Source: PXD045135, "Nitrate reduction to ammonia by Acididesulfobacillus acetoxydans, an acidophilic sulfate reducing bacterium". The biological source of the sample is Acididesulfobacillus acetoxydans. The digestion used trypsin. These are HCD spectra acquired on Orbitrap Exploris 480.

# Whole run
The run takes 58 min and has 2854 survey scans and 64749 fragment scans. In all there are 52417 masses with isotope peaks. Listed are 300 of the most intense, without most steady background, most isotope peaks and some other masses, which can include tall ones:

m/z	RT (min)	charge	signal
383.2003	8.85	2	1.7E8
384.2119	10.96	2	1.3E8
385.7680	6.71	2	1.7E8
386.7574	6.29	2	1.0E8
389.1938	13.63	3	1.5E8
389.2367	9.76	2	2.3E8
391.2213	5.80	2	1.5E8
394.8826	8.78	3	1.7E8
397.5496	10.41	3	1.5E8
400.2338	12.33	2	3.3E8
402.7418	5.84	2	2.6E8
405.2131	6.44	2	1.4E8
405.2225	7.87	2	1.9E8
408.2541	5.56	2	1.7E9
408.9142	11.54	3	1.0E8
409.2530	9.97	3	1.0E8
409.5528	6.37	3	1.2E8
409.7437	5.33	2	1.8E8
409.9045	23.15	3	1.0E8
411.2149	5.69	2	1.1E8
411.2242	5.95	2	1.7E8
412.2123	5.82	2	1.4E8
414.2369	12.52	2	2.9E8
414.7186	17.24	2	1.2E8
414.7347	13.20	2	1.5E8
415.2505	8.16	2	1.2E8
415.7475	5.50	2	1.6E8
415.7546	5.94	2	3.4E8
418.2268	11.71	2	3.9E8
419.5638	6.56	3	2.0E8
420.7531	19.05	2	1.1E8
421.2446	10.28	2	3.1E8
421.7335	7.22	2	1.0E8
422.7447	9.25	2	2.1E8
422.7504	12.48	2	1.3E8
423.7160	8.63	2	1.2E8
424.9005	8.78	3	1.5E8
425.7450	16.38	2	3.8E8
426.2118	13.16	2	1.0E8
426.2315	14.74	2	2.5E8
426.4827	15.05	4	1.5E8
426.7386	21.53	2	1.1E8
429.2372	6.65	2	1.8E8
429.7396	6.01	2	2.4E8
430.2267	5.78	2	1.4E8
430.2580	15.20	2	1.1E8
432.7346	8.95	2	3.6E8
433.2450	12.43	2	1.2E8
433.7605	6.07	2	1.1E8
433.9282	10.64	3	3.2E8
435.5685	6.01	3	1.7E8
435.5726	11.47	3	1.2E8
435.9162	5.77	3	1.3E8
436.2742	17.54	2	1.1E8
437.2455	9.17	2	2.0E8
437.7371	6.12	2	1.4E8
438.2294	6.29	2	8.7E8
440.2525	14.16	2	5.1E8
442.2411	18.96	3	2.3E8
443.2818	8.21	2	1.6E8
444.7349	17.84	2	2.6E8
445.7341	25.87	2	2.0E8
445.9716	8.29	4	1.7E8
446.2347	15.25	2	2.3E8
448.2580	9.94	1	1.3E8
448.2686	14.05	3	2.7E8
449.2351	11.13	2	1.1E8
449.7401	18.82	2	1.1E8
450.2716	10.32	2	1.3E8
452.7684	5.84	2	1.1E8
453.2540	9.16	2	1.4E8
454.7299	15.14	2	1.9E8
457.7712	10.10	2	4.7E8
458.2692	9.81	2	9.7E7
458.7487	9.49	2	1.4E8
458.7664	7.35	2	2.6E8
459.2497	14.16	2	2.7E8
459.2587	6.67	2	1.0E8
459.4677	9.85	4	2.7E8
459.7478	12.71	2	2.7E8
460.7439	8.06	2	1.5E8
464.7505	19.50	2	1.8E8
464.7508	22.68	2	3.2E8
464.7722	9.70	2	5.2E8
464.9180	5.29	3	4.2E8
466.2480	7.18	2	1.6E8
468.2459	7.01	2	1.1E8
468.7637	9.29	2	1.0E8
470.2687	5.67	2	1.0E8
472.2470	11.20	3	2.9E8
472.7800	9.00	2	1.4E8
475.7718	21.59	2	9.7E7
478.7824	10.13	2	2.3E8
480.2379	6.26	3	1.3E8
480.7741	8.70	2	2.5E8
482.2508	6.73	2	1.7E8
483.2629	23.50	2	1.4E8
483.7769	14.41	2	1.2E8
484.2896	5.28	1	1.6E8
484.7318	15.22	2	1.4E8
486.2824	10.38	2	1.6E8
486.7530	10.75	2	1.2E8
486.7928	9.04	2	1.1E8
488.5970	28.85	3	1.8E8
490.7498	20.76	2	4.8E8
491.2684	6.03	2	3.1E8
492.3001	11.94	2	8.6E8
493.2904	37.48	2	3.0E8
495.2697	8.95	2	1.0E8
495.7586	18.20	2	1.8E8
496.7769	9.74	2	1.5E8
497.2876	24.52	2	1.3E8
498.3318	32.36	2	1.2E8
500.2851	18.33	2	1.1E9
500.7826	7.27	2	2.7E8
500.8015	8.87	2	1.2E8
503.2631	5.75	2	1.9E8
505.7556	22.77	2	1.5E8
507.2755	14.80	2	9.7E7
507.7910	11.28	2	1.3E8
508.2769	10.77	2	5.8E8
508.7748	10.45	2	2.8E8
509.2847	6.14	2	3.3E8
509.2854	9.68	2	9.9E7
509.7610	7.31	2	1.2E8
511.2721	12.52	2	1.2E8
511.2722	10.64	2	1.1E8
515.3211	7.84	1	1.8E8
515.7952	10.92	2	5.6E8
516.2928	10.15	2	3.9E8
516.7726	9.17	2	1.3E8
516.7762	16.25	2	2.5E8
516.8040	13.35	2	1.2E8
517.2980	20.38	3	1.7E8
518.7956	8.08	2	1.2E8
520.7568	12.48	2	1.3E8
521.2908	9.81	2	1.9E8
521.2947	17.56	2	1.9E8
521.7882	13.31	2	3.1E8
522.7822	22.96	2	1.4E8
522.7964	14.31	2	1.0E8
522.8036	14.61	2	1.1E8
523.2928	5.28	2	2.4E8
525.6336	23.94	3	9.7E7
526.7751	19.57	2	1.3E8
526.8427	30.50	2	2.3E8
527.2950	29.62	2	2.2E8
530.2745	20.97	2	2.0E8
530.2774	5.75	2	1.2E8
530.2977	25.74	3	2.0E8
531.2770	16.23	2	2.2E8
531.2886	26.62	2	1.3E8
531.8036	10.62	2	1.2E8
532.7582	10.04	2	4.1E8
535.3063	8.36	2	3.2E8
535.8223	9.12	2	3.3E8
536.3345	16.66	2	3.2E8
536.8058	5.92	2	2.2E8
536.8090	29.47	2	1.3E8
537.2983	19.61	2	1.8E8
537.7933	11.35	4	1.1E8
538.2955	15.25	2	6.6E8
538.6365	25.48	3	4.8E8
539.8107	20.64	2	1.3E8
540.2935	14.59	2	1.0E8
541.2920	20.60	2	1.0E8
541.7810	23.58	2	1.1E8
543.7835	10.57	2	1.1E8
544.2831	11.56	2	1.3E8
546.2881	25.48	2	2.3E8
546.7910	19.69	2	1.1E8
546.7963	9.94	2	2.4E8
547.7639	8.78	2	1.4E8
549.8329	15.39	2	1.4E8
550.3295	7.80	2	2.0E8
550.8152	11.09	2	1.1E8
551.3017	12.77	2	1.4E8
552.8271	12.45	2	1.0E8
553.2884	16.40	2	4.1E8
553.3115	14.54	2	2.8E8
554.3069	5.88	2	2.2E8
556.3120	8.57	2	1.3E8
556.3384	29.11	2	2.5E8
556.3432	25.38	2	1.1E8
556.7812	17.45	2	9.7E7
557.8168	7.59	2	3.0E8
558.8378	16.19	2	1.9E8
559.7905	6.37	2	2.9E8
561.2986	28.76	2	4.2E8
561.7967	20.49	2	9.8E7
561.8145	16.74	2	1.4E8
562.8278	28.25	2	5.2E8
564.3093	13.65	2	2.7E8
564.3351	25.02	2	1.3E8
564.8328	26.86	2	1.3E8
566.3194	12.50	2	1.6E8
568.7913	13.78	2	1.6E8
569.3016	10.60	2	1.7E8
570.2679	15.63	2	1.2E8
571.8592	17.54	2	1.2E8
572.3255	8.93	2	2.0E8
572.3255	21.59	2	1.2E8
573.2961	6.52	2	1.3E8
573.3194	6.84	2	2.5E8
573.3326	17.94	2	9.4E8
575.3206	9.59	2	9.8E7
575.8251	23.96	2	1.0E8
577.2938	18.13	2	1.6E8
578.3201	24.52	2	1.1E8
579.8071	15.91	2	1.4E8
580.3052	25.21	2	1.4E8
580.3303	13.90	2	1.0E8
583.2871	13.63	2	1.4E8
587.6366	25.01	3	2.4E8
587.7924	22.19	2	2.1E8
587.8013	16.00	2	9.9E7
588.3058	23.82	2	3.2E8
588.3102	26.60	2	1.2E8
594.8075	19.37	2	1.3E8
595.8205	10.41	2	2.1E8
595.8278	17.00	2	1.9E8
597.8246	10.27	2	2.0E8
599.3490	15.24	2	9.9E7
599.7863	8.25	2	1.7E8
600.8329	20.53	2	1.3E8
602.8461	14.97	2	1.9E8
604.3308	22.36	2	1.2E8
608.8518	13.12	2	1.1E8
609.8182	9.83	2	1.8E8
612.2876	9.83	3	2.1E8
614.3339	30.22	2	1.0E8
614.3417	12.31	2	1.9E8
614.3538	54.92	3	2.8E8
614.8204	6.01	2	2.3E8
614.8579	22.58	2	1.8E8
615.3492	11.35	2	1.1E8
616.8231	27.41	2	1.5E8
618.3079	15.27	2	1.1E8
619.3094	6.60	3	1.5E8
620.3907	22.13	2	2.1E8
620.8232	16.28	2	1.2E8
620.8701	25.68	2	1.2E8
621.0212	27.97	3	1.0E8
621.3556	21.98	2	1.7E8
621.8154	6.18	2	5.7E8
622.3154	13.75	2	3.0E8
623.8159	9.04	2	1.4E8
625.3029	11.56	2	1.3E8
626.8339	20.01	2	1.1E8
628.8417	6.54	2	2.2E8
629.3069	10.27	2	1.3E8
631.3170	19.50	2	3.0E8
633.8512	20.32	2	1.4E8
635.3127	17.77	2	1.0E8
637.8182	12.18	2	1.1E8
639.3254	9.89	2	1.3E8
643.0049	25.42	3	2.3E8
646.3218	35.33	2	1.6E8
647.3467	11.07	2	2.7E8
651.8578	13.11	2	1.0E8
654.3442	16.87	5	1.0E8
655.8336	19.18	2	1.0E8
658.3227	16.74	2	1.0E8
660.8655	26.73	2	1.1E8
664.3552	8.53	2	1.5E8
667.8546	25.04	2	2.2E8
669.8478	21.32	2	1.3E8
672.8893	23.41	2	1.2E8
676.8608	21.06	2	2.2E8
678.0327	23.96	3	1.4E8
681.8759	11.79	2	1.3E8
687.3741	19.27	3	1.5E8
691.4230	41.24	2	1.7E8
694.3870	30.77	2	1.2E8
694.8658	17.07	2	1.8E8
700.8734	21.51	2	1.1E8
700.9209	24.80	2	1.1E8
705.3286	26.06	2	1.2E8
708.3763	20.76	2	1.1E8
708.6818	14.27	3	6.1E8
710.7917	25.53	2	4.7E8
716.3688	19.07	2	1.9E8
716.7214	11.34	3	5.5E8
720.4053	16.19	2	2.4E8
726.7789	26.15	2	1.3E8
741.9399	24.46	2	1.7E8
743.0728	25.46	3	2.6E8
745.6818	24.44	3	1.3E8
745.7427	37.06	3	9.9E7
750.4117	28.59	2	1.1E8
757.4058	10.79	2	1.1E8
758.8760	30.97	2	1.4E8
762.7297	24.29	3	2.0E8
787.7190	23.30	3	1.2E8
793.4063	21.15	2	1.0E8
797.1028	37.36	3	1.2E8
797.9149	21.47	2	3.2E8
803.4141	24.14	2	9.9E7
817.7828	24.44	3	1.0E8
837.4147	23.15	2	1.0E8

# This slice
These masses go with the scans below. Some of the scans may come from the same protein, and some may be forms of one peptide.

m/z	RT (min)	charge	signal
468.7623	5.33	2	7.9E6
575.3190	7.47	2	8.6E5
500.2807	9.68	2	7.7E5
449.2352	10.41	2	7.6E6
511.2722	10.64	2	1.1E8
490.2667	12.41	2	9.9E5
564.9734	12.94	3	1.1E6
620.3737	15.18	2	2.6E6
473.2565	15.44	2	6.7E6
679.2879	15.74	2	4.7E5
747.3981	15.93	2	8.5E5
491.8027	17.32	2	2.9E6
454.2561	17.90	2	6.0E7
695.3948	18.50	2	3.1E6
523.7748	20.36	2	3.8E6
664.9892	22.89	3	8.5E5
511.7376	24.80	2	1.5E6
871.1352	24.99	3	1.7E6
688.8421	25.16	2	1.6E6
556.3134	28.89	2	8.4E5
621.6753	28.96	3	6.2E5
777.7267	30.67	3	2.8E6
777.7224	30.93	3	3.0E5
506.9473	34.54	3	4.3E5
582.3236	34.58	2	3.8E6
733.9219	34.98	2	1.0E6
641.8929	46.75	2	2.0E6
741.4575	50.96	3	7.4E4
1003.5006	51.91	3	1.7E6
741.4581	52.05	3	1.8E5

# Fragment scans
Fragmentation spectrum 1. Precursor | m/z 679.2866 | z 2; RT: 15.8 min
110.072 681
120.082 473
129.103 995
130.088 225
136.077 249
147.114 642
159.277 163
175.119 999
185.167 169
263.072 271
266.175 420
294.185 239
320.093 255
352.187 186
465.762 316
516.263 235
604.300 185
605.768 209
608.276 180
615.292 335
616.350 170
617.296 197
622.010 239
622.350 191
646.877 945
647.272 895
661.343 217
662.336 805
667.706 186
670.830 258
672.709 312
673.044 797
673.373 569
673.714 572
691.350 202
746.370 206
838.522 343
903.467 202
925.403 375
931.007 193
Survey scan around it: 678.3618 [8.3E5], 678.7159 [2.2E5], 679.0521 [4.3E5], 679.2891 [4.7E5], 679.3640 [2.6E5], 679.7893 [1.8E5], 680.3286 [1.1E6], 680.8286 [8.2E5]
Best candidate: M[+15.9949]DGLDHTM[+15.9949]MFK, 0.65; alternatively M[+15.9949]DGLDHTMM[+15.9949]FK, 0.35
Positional isomers that this scan does not fully resolve.
Peak assignments for the first candidate: 110.07 immonium H, 120.08 immonium F, 129.10 y1-H2O, 130.09 y1-NH3, 147.11 y1, 263.07 b2, 294.19 y2, 320.09 b3, 605.77 y10 2+, 746.37 y6-CH4SO, 925.40 y7

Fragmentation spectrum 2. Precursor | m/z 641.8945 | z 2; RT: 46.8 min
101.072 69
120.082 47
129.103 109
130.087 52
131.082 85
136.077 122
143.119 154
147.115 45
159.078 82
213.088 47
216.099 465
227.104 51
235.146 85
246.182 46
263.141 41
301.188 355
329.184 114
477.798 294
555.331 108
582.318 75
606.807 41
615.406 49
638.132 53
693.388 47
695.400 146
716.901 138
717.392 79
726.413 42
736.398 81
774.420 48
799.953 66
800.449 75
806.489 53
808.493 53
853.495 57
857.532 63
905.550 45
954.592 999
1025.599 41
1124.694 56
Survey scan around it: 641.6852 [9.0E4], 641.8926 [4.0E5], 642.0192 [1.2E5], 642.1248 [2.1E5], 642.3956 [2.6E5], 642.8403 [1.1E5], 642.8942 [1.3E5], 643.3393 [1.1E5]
Best candidate: SAGIPELLELLK, 0.90
Peak assignments: 129.10 y1-H2O, 130.09 y1-NH3, 131.08 a2, 147.12 y1, 159.08 b2, 216.10 b3, 227.10 internal PE, 301.19 a4, 329.18 b4, 477.80 y8 2+, 582.32 internal PELLE, 615.41 y5, 695.40 internal PELLEL, 857.53 y7, 954.59 y8, 1124.69 y10

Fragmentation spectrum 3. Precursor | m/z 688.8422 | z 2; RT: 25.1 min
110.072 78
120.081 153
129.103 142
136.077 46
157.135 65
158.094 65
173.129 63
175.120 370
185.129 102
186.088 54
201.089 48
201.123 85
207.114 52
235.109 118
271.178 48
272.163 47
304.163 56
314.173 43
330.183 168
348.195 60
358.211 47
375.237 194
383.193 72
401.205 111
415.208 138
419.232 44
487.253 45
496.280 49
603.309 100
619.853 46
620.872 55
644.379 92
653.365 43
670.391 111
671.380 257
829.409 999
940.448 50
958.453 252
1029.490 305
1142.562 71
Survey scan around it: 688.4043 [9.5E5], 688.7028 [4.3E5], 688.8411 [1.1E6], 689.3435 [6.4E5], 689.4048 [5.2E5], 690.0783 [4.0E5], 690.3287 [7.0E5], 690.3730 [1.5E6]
Best candidate: FSLAEPEGIEER, 0.99
Peak assignments: 120.08 immonium F, 157.14 internal LA-CO, 158.09 y1-NH3, 173.13 internal SL-CO, 175.12 y1, 185.13 internal LA, 201.09 internal AE, 201.12 internal SL, 207.11 a2, 235.11 b2, 272.16 internal SLA, 304.16 y2, 314.17 internal LAE, 330.18 b3-H2O, 348.20 b3, 401.21 internal SLAE, 415.21 y7 2+, 419.23 b4, 603.31 y5, 829.41 y7, 940.45 y8-H2O, 958.45 y8, 1029.49 y9

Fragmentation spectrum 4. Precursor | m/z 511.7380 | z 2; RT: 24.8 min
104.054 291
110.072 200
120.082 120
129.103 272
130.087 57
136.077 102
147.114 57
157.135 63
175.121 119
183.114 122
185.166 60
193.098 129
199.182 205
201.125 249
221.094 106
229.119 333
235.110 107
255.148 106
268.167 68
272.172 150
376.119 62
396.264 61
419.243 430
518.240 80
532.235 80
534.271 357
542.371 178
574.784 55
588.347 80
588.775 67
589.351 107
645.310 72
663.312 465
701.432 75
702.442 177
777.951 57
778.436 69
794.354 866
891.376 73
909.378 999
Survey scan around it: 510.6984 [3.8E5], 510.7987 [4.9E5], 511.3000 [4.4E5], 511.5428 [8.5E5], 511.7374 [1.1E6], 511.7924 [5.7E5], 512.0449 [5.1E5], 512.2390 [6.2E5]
Best candidate: IDMEDFPR, 0.99
Peak assignments: 104.05 immonium M, 120.08 immonium F, 175.12 y1, 201.13 a2, 229.12 b2, 255.15 y2-NH3, 272.17 y2, 376.12 internal DME, 419.24 y3, 534.27 y4, 663.31 y5, 794.35 y6, 891.38 y7-H2O, 909.38 y7

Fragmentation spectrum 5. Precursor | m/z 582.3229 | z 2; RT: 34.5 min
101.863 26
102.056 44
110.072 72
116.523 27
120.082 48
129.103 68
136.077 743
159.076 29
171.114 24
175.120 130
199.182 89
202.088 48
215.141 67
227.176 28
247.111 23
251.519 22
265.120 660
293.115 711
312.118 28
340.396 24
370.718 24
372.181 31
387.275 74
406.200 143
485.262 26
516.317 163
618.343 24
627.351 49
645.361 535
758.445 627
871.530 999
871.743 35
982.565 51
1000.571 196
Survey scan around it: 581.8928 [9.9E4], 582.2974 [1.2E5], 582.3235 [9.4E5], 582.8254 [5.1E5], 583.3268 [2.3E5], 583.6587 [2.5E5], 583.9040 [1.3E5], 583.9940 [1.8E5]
Best candidate: YELLEELVR, 0.99
Peak assignments: 102.06 immonium E, 136.08 immonium Y, 175.12 y1, 199.18 internal LL-CO, 227.18 internal LL, 265.12 a2, 293.12 b2, 370.72 y6-H2O 2+, 372.18 internal LEE, 387.28 y3, 406.20 b3, 485.26 internal ELLE, 516.32 y4, 627.35 y5-H2O, 645.36 y5, 758.45 y6, 871.53 y7, 982.57 y8-H2O, 1000.57 y8

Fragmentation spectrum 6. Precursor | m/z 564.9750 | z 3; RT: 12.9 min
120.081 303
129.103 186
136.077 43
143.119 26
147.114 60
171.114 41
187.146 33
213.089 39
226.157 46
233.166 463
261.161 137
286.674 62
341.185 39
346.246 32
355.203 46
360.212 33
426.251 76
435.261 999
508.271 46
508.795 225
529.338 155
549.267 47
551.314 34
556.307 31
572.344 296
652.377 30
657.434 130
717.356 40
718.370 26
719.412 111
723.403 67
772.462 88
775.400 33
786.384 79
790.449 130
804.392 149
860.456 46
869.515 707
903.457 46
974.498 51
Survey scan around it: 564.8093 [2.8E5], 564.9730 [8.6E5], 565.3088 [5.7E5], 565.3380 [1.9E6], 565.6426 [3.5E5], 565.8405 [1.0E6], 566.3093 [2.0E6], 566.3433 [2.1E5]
Best candidate: GAYKEPASVAFPEKAK, 0.99
Peak assignments: 120.08 immonium F, 129.10 y1-H2O, 136.08 immonium Y, 147.11 y1, 286.67 y5 2+, 346.25 y3, 360.21 y6 2+, 549.27 b5, 572.34 y5, 717.36 b7, 719.41 y6, 786.38 b8-H2O, 790.45 y7, 804.39 b8, 903.46 b9, 974.50 b10

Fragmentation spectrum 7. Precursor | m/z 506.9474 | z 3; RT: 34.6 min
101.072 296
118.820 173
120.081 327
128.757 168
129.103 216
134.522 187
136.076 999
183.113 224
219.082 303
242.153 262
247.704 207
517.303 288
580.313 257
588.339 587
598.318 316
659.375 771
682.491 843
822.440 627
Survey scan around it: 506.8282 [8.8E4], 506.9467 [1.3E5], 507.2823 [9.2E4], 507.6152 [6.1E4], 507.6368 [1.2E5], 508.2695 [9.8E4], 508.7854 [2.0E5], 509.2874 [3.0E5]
Best candidate: EVLQQVYAALQEK, 0.90
Peak assignments: 101.07 immonium Q, 129.10 y1-H2O, 136.08 immonium Y, 242.15 internal LQ, 517.30 y4, 580.31 b5-H2O, 588.34 y5, 598.32 b5, 659.38 y6, 822.44 y7

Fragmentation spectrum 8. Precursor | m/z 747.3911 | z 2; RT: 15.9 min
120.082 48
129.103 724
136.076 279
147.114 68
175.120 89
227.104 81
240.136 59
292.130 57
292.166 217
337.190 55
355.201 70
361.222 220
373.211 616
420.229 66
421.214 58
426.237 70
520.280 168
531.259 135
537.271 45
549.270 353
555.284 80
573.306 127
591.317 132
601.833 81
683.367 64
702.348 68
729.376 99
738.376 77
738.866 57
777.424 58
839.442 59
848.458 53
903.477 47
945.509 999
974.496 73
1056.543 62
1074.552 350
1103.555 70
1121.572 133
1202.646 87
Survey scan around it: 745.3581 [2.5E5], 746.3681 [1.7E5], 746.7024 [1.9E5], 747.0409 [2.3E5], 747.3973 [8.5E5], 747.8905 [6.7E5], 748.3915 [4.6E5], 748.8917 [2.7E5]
Against scan 6, this peptide measures about 199.14 Da lighter. Shared peaks include scan 6's b5, b10 and y1. Moved by the same mass: scan 6's y5 to 373.21 (y3 here), y6 to 520.28 (y4 here), y7 to 591.32 (y5 here).
Best candidate: GAYKEPASVAFPEK, 0.99
Peak assignments: 120.08 immonium F, 129.10 y1-H2O, 136.08 immonium Y, 147.11 y1, 227.10 internal EP, 292.13 b3, 292.17 internal YK, 355.20 y3-H2O, 373.21 y3, 420.23 b4, 421.21 internal YKE, 426.24 internal KEPA, 520.28 y4, 531.26 b5-H2O, 549.27 b5, 573.31 y5-H2O, 591.32 y5, 601.83 y11 2+, 683.37 y12 2+, 738.38 p-H2O 2+, 777.42 y7, 848.46 y8, 945.51 y9, 974.50 b10, 1056.54 y10-H2O, 1074.55 y10, 1103.56 b11-H2O, 1121.57 b11, 1202.65 y11

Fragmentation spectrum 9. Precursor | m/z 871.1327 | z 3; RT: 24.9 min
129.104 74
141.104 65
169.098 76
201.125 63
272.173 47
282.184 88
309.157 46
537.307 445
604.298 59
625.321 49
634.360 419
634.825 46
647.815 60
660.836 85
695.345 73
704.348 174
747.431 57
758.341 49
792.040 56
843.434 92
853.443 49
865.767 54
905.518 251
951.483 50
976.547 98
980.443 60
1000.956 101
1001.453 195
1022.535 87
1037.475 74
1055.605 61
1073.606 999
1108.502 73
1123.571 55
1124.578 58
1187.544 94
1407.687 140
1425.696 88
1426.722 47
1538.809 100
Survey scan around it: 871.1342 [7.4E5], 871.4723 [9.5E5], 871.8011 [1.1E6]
Best candidate: ISVAGPTHTSATGSASLPAGTLPYGGIK, 0.90
Peak assignments: 129.10 y1-H2O, 141.10 internal PA-CO, 169.10 internal PA, 201.13 b2, 282.18 b3-H2O, 537.31 y5, 625.32 b14-H2O 2+, 634.36 y6, 660.84 b15-H2O 2+, 704.35 b16-H2O 2+, 747.43 y7, 905.52 y9, 951.48 b10, 976.55 y10, 1022.54 b11, 1055.61 y11-H2O, 1073.61 y11, 1123.57 b12, 1124.58 b12 13C, 1407.69 b16-H2O, 1425.70 b16, 1538.81 b17

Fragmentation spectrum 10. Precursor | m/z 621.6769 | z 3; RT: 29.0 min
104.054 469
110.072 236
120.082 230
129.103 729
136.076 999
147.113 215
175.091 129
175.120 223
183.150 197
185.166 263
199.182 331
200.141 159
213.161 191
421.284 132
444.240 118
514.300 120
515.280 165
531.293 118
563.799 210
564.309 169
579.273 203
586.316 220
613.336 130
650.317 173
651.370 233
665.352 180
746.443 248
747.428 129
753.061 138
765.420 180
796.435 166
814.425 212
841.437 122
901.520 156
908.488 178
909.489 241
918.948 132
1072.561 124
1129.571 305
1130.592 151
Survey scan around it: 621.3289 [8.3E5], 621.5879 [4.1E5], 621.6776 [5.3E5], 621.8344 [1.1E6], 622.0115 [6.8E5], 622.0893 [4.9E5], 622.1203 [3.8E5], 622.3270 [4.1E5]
Best candidate: ATVHDFLGYLDKVEKK, 0.60
Peak assignments: 110.07 immonium H, 120.08 immonium F, 129.10 y1-H2O, 136.08 immonium Y, 147.11 y1, 531.29 y9-H2O 2+, 564.31 y14 3+, 746.44 y6, 796.44 y13 2+

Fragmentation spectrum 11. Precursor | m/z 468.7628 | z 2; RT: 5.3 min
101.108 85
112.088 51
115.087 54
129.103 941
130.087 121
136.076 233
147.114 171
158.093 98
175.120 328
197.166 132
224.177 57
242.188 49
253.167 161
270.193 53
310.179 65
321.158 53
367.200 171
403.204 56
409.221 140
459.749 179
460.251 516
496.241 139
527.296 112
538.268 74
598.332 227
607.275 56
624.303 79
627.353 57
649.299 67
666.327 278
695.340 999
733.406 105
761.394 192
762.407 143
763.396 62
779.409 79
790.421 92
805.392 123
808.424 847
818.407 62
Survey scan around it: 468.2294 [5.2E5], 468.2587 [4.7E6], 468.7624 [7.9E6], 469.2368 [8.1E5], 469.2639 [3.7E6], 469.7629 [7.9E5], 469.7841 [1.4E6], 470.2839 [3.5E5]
Best candidate: KLAQEGYK, 0.99
Peak assignments: 101.11 a1, 129.10 y1-H2O, 130.09 y1-NH3, 136.08 immonium Y, 147.11 y1, 224.18 b2-H2O, 242.19 b2, 310.18 y2, 367.20 y3, 460.25 p-NH3 2+, 496.24 y4, 607.28 y5-NH3, 624.30 y5, 627.35 b6, 695.34 y6, 790.42 b7, 808.42 y7

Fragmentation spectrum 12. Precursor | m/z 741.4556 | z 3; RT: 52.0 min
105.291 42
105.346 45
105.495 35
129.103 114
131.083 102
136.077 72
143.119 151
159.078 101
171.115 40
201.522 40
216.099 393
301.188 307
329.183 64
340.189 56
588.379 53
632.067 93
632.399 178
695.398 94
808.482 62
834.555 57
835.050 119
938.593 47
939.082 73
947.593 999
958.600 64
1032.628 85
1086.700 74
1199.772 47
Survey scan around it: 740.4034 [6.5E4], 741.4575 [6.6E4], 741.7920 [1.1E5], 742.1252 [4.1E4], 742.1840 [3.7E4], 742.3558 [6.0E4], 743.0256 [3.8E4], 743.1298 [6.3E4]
Relative to scan 2, this peptide measures about 939.57 Da heavier. Recurring here: scan 2's b2, b3 and b4. Moved by the same mass, divided by the ion's charge: scan 2's y1 to 1086.70 (y10 here), y8 2+ to 947.59 (y17 2+ here).
Best candidate: SAGIPELLELLKEKLGIIGTK, 0.90
Peak assignments: 129.10 y1-H2O, 131.08 a2, 143.12 internal GI-CO, 159.08 b2, 171.12 internal GI, 216.10 b3, 301.19 a4, 329.18 b4, 340.19 internal IPE, 588.38 y6, 695.40 internal PELLEL, 834.56 y15 2+, 938.59 y17-H2O 2+, 939.08 y17-NH3 2+, 947.59 y17 2+, 958.60 y9, 1032.63 y19 2+, 1086.70 y10, 1199.77 y11

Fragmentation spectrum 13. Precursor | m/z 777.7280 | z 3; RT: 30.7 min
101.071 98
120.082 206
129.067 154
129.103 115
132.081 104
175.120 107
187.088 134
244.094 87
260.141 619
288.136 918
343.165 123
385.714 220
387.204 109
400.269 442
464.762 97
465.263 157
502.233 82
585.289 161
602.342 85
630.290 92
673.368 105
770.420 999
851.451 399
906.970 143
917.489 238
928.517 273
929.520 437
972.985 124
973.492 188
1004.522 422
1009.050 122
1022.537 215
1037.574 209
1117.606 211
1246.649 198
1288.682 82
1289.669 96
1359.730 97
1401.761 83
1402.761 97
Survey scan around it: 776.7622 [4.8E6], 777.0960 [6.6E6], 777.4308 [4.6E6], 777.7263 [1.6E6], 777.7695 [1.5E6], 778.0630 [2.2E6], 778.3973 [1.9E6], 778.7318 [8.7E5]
Best candidate: TWVDQPSSALELSFPASDPKR, 0.99
Peak assignments: 101.07 immonium Q, 120.08 immonium F, 175.12 y1, 244.09 internal DQ, 260.14 a2, 288.14 b2, 343.17 internal VDQ, 385.71 y7 2+, 387.20 b3, 400.27 y3, 502.23 b4, 585.29 internal PSSALE, 630.29 b5, 673.37 y6, 770.42 y7, 851.45 y16 2+, 906.97 y17-NH3 2+, 917.49 y8, 972.99 y18 2+, 973.49 y18 2+ 13C, 1004.52 y9, 1117.61 y10, 1246.65 y11, 1359.73 y12

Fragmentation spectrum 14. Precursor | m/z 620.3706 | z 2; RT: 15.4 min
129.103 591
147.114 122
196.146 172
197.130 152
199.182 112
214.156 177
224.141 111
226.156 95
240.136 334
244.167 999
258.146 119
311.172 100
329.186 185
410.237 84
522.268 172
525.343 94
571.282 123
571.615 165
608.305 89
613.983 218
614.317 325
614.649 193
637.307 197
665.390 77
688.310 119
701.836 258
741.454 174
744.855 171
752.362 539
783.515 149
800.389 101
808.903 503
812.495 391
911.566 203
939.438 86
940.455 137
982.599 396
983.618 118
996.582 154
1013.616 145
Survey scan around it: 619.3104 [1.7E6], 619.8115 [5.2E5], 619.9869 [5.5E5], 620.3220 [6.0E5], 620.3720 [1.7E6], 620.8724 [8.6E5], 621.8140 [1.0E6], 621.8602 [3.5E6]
Best candidate: EKAVAALVVDPK, 0.99
Peak assignments: 129.10 y1-H2O, 147.11 y1, 226.16 y2-H2O, 240.14 b2-H2O, 244.17 y2, 258.15 b2, 311.17 b3-H2O, 329.19 b3, 741.45 y7, 812.50 y8, 911.57 y9, 982.60 y10, 996.58 b10

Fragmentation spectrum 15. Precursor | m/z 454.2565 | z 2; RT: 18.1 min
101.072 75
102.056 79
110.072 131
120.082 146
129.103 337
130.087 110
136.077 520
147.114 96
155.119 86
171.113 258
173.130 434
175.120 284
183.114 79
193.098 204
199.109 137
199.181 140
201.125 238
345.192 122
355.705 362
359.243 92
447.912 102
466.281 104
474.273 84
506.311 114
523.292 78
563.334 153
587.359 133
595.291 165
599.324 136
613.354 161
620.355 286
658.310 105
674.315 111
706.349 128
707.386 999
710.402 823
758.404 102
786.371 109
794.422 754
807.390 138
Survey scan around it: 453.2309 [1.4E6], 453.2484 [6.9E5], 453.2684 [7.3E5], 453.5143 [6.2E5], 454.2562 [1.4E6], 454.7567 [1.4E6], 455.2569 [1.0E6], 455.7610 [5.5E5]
Best candidate: LSSGGFLAR, 0.99
Peak assignments: 120.08 immonium F, 173.13 a2, 175.12 y1, 183.11 b2-H2O, 201.13 b2, 345.19 y7-H2O 2+, 359.24 y3, 506.31 y4, 563.33 y5, 620.36 y6, 707.39 y7, 794.42 y8

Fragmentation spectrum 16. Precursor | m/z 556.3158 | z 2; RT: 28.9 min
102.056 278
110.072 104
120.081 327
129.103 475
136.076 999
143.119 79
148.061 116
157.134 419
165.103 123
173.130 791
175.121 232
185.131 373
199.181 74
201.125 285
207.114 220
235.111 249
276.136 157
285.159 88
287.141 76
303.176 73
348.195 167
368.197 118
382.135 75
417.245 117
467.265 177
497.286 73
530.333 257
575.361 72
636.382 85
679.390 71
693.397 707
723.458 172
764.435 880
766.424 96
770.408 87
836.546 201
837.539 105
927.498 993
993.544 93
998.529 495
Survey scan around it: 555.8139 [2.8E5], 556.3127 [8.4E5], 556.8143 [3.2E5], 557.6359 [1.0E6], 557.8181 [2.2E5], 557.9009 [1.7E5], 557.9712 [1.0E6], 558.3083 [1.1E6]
Best candidate: IAYAYLLER, 0.99
Peak assignments: 102.06 immonium E, 136.08 immonium Y, 157.13 a2, 175.12 y1, 185.13 b2, 207.11 internal AY-CO, 235.11 internal AY, 287.14 y2-NH3, 348.20 b3, 417.25 y3, 530.33 y4, 693.40 y5, 764.44 y6, 927.50 y7, 998.53 y8

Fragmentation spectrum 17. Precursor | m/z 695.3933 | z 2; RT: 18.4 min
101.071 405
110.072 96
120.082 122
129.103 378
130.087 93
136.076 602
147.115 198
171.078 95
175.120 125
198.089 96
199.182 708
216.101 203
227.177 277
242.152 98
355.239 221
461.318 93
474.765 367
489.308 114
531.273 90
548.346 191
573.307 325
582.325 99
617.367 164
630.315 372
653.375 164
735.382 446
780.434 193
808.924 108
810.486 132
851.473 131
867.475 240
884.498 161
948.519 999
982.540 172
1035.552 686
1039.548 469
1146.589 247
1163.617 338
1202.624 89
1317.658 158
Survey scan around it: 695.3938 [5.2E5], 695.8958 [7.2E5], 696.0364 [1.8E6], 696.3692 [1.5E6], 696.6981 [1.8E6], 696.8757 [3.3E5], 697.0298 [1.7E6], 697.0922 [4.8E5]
Best candidate: LIQSPAYQASLAK, 0.99
Peak assignments: 101.07 immonium Q, 129.10 y1-H2O, 130.09 y1-NH3, 136.08 immonium Y, 147.12 y1, 198.09 internal QS-H2O, 199.18 a2, 216.10 internal QS, 227.18 b2, 242.15 internal IQ, 355.24 b3, 474.77 y9 2+, 489.31 y5, 573.31 y11-H2O 2+, 617.37 y6, 780.43 y7, 851.47 y8, 948.52 y9, 1035.55 y10, 1146.59 y11-NH3, 1163.62 y11

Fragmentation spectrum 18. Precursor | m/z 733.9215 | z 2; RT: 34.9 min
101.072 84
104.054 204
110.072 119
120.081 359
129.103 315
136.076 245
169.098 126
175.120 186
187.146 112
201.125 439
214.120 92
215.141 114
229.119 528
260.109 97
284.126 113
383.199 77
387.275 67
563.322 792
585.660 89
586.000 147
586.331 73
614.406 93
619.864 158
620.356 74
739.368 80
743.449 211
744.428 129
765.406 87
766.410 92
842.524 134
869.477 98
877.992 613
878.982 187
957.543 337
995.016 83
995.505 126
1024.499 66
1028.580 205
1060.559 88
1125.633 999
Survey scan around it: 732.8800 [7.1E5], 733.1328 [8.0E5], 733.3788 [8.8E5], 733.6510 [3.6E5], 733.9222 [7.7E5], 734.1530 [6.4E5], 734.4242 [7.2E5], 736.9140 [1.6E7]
Best candidate: DILPADVEQVVIR, 0.99
Peak assignments: 101.07 immonium Q, 169.10 internal PA, 175.12 y1, 201.13 a2, 229.12 b2, 284.13 internal PAD, 383.20 internal PADV, 387.28 y3, 563.32 y10 2+, 614.41 y5, 619.86 y11 2+, 743.45 y6, 842.52 y7, 957.54 y8, 1028.58 y9, 1125.63 y10

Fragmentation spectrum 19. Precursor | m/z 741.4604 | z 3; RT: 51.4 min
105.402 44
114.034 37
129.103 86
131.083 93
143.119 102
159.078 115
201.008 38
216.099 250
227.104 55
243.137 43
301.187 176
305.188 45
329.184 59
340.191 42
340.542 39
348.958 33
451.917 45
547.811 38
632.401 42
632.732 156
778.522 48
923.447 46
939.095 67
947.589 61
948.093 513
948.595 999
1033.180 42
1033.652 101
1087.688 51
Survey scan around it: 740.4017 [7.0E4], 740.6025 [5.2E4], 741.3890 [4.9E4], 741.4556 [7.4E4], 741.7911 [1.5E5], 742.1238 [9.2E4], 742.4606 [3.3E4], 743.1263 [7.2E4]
Same precursor as scan 12. Recurring here: that scan's b2, b3, b4 and y17 2+.
Best candidate: SAGIPELLELLKEKLGIIGTK, 0.60
Peak assignments: 129.10 y1-H2O, 131.08 a2, 159.08 b2, 216.10 b3, 301.19 a4, 305.19 y3, 329.18 b4, 947.59 y17 2+

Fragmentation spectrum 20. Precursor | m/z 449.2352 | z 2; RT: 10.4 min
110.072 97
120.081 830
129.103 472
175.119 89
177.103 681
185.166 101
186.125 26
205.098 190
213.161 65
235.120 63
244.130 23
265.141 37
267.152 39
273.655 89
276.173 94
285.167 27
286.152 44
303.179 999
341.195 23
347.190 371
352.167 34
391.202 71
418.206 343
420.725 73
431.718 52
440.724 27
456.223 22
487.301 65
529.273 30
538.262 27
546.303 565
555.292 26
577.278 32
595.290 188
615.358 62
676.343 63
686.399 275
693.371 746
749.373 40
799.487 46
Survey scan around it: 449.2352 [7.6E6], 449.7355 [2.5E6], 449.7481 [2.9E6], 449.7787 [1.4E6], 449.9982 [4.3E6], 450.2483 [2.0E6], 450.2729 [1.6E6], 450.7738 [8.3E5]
Best candidate: GFFKDQR, 0.99
Peak assignments: 120.08 immonium F, 175.12 y1, 177.10 a2, 205.10 b2, 244.13 internal KD, 265.14 y4-NH3 2+, 273.66 y4 2+, 276.17 internal FK, 285.17 y2-H2O, 286.15 y2-NH3, 303.18 y2, 347.19 y5 2+, 352.17 b3, 391.20 internal FKD, 418.21 y3, 420.73 y6 2+, 440.72 p-NH3 2+, 529.27 y4-NH3, 546.30 y4, 577.28 b5-H2O, 595.29 b5, 676.34 y5-NH3, 693.37 y5
Looks chimeric with: TKPHVNVGTIGHVDHGK (4+, m/z 449.75): 341.20 y3, 456.22 y4, 555.29 y5, 749.37 y7

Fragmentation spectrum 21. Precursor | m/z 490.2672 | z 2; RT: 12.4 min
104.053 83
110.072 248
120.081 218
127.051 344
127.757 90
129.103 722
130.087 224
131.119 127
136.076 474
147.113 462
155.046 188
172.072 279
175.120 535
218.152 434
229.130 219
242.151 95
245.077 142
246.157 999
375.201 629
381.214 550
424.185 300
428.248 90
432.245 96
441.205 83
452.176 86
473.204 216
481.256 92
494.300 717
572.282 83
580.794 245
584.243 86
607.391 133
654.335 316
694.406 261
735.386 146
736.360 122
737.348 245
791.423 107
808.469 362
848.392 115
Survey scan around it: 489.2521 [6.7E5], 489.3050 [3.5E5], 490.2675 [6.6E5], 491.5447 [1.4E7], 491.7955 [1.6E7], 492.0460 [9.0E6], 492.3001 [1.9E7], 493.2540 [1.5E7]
Best candidate: GNNSILYAK, 0.99
Peak assignments: 129.10 y1-H2O, 130.09 y1-NH3, 136.08 immonium Y, 147.11 y1, 155.05 b2-NH3, 172.07 b2, 218.15 y2, 381.21 y3, 481.26 p-H2O 2+, 494.30 y4, 607.39 y5, 694.41 y6, 791.42 y7-NH3, 808.47 y7

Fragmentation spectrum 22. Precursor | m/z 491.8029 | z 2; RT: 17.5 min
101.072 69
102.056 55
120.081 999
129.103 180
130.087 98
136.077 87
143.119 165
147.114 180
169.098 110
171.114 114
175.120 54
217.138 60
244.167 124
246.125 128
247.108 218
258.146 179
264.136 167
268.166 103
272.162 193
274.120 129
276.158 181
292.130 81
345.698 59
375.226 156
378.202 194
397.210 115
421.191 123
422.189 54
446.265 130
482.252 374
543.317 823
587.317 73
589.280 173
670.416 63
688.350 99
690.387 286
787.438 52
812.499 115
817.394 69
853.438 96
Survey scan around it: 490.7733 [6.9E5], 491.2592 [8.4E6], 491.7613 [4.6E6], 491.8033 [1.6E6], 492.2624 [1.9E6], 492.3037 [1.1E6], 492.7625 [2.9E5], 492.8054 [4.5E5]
Relative to scan 14, this peptide measures about 257.14 Da lighter. Shared peaks include scan 14's y1, y2 and y8.
Best candidate: AVAALVVDPK, 0.90
Peak assignments: 129.10 y1-H2O, 130.09 y1-NH3, 143.12 a2, 147.11 y1, 171.11 b2, 244.17 y2, 670.42 y6, 812.50 y8
Looks chimeric with: QYFPAVEK (2+, m/z 491.26): 276.16 y2, 292.13 b2, 375.23 y3, 446.27 y4, 543.32 y5, 690.39 y6

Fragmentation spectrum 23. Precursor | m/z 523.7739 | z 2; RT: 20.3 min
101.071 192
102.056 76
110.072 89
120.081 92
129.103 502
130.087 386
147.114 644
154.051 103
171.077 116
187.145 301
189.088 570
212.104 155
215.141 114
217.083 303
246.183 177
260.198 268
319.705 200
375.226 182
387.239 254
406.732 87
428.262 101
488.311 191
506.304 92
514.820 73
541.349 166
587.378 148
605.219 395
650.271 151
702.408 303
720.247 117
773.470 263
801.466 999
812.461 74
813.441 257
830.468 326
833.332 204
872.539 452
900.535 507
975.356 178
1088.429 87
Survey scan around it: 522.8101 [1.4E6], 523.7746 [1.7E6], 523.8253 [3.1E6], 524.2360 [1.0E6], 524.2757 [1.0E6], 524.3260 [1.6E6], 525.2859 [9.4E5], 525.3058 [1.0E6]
Best candidate: SEQDVLDLK, 0.99
Peak assignments: 101.07 immonium Q, 102.06 immonium E, 129.10 y1-H2O, 130.09 y1-NH3, 147.11 y1, 189.09 a2, 217.08 b2, 260.20 y2, 375.23 y3, 406.73 y7-H2O 2+, 488.31 y4, 587.38 y5, 702.41 y6, 812.46 y7-H2O, 813.44 y7-NH3, 830.47 y7
Looks chimeric with: GTLRLPYVK (2+, m/z 523.82): 246.18 y2, 428.26 b4, 506.30 y4, 541.35 b5, 801.47 b7, 900.54 b8

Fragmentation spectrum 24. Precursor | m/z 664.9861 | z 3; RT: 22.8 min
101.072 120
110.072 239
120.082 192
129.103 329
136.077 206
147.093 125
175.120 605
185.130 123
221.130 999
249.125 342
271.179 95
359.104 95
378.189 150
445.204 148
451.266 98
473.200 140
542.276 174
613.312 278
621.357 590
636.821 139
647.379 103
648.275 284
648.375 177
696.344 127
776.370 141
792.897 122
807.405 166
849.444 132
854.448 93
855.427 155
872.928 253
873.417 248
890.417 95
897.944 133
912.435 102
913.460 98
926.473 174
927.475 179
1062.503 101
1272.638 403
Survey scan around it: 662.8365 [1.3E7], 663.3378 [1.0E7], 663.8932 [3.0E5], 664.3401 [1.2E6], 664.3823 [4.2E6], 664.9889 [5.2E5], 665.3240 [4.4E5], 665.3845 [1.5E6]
Best candidate: TFMFGHPLATNYAEHTR, 0.99
Peak assignments: 110.07 immonium H, 120.08 immonium F, 136.08 immonium Y, 175.12 y1, 185.13 internal LA, 221.13 a2, 249.13 b2, 473.20 internal MFGH, 542.28 y4, 613.31 y5, 636.82 y11 2+, 696.34 y12-H2O 2+, 776.37 y6, 807.41 y14 2+, 872.93 y15 2+, 890.42 y7, 913.46 b8-H2O, 1062.50 y9, 1272.64 y11

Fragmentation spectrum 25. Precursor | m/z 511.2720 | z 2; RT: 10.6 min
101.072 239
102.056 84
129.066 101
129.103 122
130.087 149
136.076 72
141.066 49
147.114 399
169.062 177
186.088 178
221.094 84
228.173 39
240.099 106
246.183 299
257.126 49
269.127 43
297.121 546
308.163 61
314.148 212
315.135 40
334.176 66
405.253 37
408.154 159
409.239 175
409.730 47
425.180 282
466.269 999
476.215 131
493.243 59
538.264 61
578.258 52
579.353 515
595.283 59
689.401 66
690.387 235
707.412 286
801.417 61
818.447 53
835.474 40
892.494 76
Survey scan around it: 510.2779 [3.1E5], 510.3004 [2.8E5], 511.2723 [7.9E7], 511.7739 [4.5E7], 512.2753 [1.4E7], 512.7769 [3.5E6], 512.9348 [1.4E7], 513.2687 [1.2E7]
Best candidate: EGQQIGYVK, 0.99
Peak assignments: 101.07 immonium Q, 102.06 a1, 129.10 y1-H2O, 130.09 y1-NH3, 136.08 immonium Y, 147.11 y1, 169.06 b2-H2O, 186.09 internal GQ, 221.09 internal GY, 228.17 y2-H2O, 246.18 y2, 257.13 internal QQ, 297.12 b3-H2O, 314.15 internal GQQ, 315.14 b3, 334.18 internal IGY, 409.73 y7-NH3 2+, 425.18 b4-H2O, 466.27 y4, 538.26 b5-H2O, 579.35 y5, 595.28 b6-H2O, 690.39 y6-NH3, 707.41 y6, 818.45 y7-NH3, 835.47 y7, 892.49 y8

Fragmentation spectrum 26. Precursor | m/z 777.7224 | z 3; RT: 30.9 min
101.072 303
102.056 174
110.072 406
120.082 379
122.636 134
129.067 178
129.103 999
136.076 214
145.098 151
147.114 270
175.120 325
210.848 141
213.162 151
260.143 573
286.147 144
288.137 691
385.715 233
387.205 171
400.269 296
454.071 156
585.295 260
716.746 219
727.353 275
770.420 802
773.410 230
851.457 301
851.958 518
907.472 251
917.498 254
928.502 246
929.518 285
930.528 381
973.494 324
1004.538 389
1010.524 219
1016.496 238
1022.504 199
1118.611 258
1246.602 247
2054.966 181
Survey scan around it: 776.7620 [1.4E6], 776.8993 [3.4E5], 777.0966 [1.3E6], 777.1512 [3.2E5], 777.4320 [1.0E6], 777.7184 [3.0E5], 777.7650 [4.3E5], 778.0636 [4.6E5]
Same precursor as scan 13 and at about the same time. Recurring here: scan 13's b3, y1, y3, y7, y7 2+, y8, y9 and y16 2+.
Best candidate: TWVDQPSSALELSFPASDPKR, 0.90
Peak assignments: 101.07 immonium Q, 102.06 immonium E, 120.08 immonium F, 175.12 y1, 260.14 a2, 288.14 b2, 385.72 y7 2+, 387.21 b3, 400.27 y3, 585.30 y5-NH3, 727.35 b6, 770.42 y7, 851.46 y16 2+, 851.96 y16 2+ 13C, 917.50 y8, 1004.54 y9

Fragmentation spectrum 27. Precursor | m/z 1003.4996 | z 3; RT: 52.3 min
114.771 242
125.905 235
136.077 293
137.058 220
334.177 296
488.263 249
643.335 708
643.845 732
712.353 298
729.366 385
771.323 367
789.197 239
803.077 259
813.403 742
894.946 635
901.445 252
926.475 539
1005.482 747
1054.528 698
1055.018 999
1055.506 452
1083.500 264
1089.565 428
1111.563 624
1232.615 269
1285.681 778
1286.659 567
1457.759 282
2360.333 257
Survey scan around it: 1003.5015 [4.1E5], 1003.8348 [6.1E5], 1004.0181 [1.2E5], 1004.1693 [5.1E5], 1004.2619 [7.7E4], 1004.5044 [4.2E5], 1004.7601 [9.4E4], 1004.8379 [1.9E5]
Best candidate: GYDPINQLVGYLMSGDPVYITSHNQAR, 0.90
Peak assignments: 136.08 immonium Y, 334.18 internal GYL, 488.26 y4, 643.34 y11 2+, 712.35 y6, 729.37 y13 2+, 771.32 b7-NH3, 813.40 y7, 894.95 y16 2+, 901.45 b8, 926.48 y8, 1054.53 y19 2+, 1089.57 y9, 1285.68 y11

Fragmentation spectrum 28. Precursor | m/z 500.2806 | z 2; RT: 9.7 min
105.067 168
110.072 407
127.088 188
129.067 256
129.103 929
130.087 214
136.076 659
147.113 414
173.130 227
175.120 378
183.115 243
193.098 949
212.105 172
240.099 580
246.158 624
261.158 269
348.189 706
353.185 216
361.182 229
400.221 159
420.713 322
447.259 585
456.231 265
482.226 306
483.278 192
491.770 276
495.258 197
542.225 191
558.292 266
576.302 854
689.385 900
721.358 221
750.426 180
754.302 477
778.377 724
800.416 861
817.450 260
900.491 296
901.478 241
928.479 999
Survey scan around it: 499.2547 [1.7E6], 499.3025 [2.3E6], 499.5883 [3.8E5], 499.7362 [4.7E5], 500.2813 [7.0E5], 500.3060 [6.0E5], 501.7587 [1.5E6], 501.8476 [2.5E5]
Best candidate: VT[-18.0106]QLEVSGGK, 0.90
Peak assignments: 129.10 y1-H2O, 130.09 y1-NH3, 147.11 y1, 183.12 b2, 261.16 y3, 348.19 y4, 400.22 y8-H2O 2+, 447.26 y5, 491.77 p-NH3 2+, 558.29 y6-H2O, 576.30 y6, 689.39 y7, 800.42 y8-NH3, 817.45 y8, 900.49 y9

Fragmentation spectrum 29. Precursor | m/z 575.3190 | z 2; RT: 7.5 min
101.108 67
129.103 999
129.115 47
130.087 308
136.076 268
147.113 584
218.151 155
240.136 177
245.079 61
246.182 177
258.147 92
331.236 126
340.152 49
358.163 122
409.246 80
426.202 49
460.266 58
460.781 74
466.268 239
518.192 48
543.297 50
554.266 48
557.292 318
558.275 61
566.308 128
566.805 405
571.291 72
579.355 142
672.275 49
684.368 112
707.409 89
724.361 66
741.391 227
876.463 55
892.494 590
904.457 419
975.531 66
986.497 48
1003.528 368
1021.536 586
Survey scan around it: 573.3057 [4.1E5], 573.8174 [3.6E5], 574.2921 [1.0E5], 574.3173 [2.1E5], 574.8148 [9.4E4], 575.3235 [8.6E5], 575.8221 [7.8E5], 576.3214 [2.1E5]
Relative to scan 25, this peptide measures about 128.09 Da heavier. The peaks in common include scan 25's y1, y2, y4, y5, y6 and y8.
Best candidate: KEGQQIGYVK, 0.99
Peak assignments: 101.11 a1, 129.10 y1-H2O, 130.09 y1-NH3, 136.08 immonium Y, 147.11 y1, 240.14 b2-H2O, 246.18 y2, 258.15 b2, 409.25 y3, 426.20 b4-NH3, 466.27 y4, 554.27 b5-NH3, 566.31 p-H2O 2+, 566.81 p-NH3 2+, 571.29 b5, 579.36 y5, 684.37 b6, 707.41 y6, 724.36 b7-NH3, 741.39 b7, 876.46 a8, 892.49 y8, 904.46 b8, 975.53 a9, 986.50 b9-NH3, 1003.53 b9, 1021.54 y9

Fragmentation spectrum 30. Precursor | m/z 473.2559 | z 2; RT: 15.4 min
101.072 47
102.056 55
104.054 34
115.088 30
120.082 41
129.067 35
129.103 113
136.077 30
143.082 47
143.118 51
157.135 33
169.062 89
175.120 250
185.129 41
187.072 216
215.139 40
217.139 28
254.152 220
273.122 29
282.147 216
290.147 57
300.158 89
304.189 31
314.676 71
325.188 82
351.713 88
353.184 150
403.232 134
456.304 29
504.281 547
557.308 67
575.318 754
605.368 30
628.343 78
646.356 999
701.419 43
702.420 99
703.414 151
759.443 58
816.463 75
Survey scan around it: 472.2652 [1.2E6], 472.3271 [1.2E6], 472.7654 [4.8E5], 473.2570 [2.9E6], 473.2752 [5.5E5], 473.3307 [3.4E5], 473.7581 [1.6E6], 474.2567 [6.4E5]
Best candidate: EGIAATLDR, 0.99
Peak assignments: 102.06 a1, 115.09 internal AA-CO, 143.08 internal AA, 157.14 internal IA-CO, 169.06 b2-H2O, 175.12 y1, 185.13 internal IA, 187.07 b2, 215.14 internal TL, 273.12 y2-NH3, 282.15 b3-H2O, 290.15 y2, 300.16 b3, 314.68 y6-H2O 2+, 353.18 b4-H2O, 403.23 y3, 504.28 y4, 557.31 y5-H2O, 575.32 y5, 628.34 y6-H2O, 646.36 y6, 759.44 y7, 816.46 y8

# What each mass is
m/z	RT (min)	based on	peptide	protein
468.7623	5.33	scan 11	KLAQEGYK	proline dehydrogenase (A0A8S0W7X8)
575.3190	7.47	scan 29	KEGQQIGYVK	PRC-barrel domain protein (A0A8S0VVP1)
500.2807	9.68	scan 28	VT[-18.0106]QLEVSGGK	PRC-barrel domain protein (A0A8S0VVP1)
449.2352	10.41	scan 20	GFFKDQR	PRC-barrel domain protein (A0A8S0VVP1)
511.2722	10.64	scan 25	EGQQIGYVK	PRC-barrel domain protein (A0A8S0VVP1)
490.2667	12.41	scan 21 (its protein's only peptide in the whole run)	GNNSILYAK	DUF554 domain-containing protein (A0A8S0WE32) (rests on one peptide)
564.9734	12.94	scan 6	GAYKEPASVAFPEKAK	proline dehydrogenase (A0A8S0W7X8)
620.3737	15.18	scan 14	EKAVAALVVDPK	PRC-barrel domain protein (A0A8S0VVP1)
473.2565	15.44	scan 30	EGIAATLDR	proline dehydrogenase (A0A8S0W7X8)
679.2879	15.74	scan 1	M[+15.9949]DGLDHTM[+15.9949]MFK (site uncertain)	UPF0297 protein DEACI_1494 (A0A8S0WG36)
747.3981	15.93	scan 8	GAYKEPASVAFPEK	proline dehydrogenase (A0A8S0W7X8)
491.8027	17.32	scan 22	AVAALVVDPK	PRC-barrel domain protein (A0A8S0VVP1)
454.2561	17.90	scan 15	LSSGGFLAR	Zinc- or iron-chelating domain containing protein (A0A8S0W1P0)
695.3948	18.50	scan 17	LIQSPAYQASLAK	HD/PDEase domain protein (A0A8S0WLA2)
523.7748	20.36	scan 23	SEQDVLDLK	proline dehydrogenase (A0A8S0W7X8)
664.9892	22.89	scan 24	TFMFGHPLATNYAEHTR	Amino acid permease protein (A0A8S0X4T0)
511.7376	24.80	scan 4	IDMEDFPR	proline dehydrogenase (A0A8S0W7X8)
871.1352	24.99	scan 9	ISVAGPTHTSATGSASLPAGTLPYGGIK	HTH ArsR-type DNA-binding domain (A0A8S0X5X5)
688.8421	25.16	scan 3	FSLAEPEGIEER	Abasic site processing protein (A0A8S0WWF1)
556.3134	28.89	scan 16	IAYAYLLER	HD/PDEase domain protein (A0A8S0WLA2)
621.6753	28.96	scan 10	ATVHDFLGYLDKVEKK (uncertain)	Amino acid permease protein (A0A8S0X4T0), if the peptide is right
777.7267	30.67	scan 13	TWVDQPSSALELSFPASDPKR	HTH ArsR-type DNA-binding domain (A0A8S0X5X5)
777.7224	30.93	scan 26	TWVDQPSSALELSFPASDPKR	HTH ArsR-type DNA-binding domain (A0A8S0X5X5)
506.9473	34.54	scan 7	EVLQQVYAALQEK	UPF0297 protein DEACI_1494 (A0A8S0WG36)
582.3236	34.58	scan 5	YELLEELVR	UPF0297 protein DEACI_1494 (A0A8S0WG36)
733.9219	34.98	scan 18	DILPADVEQVVIR	DNA polymerase III subunit delta (A0A8S0X2P7)
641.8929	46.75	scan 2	SAGIPELLELLK	PRC-barrel domain protein (A0A8S0VVP1)
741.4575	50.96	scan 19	SAGIPELLELLKEKLGIIGTK (uncertain)	PRC-barrel domain protein (A0A8S0VVP1), if the peptide is right
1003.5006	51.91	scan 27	GYDPINQLVGYLMSGDPVYITSHNQAR	UPF0297 protein DEACI_1494 (A0A8S0WG36)
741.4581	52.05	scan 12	SAGIPELLELLKEKLGIIGTK	PRC-barrel domain protein (A0A8S0VVP1)

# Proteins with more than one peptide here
- Scans 1, 5, 7 and 27: 4 peptides of UPF0297 protein DEACI_1494 (DEACI_1494, A0A8S0WG36). These scans cover residues 1-11, 21-60 and 69-77 of its 96 residues.
- Scans 2, 12, 14, 20, 22, 25, 28 and 29: 8 peptides of PRC-barrel domain protein (DEACI_0527, A0A8S0VVP1). These scans cover residues 16-25, 33-51, 77-97 and 121-130 of its 256 residues. Scan 19 may belong here too.
- Scans 4, 6, 8, 11, 23 and 30: 6 peptides of proline dehydrogenase (DEACI_1913, A0A8S0W7X8). These scans cover residues 52-60, 130-137, 166-174, 182-197 and 258-265 of its 301 residues.
- Scans 9, 13 and 26: 2 peptides of HTH ArsR-type DNA-binding domain (DEACI_2612, A0A8S0X5X5). These scans cover residues 38-65 and 161-181 of its 206 residues.
- Scans 16 and 17: 2 peptides of HD/PDEase domain protein (DEACI_0548, A0A8S0WLA2). These scans cover residues 7-19 and 43-51 of its 160 residues.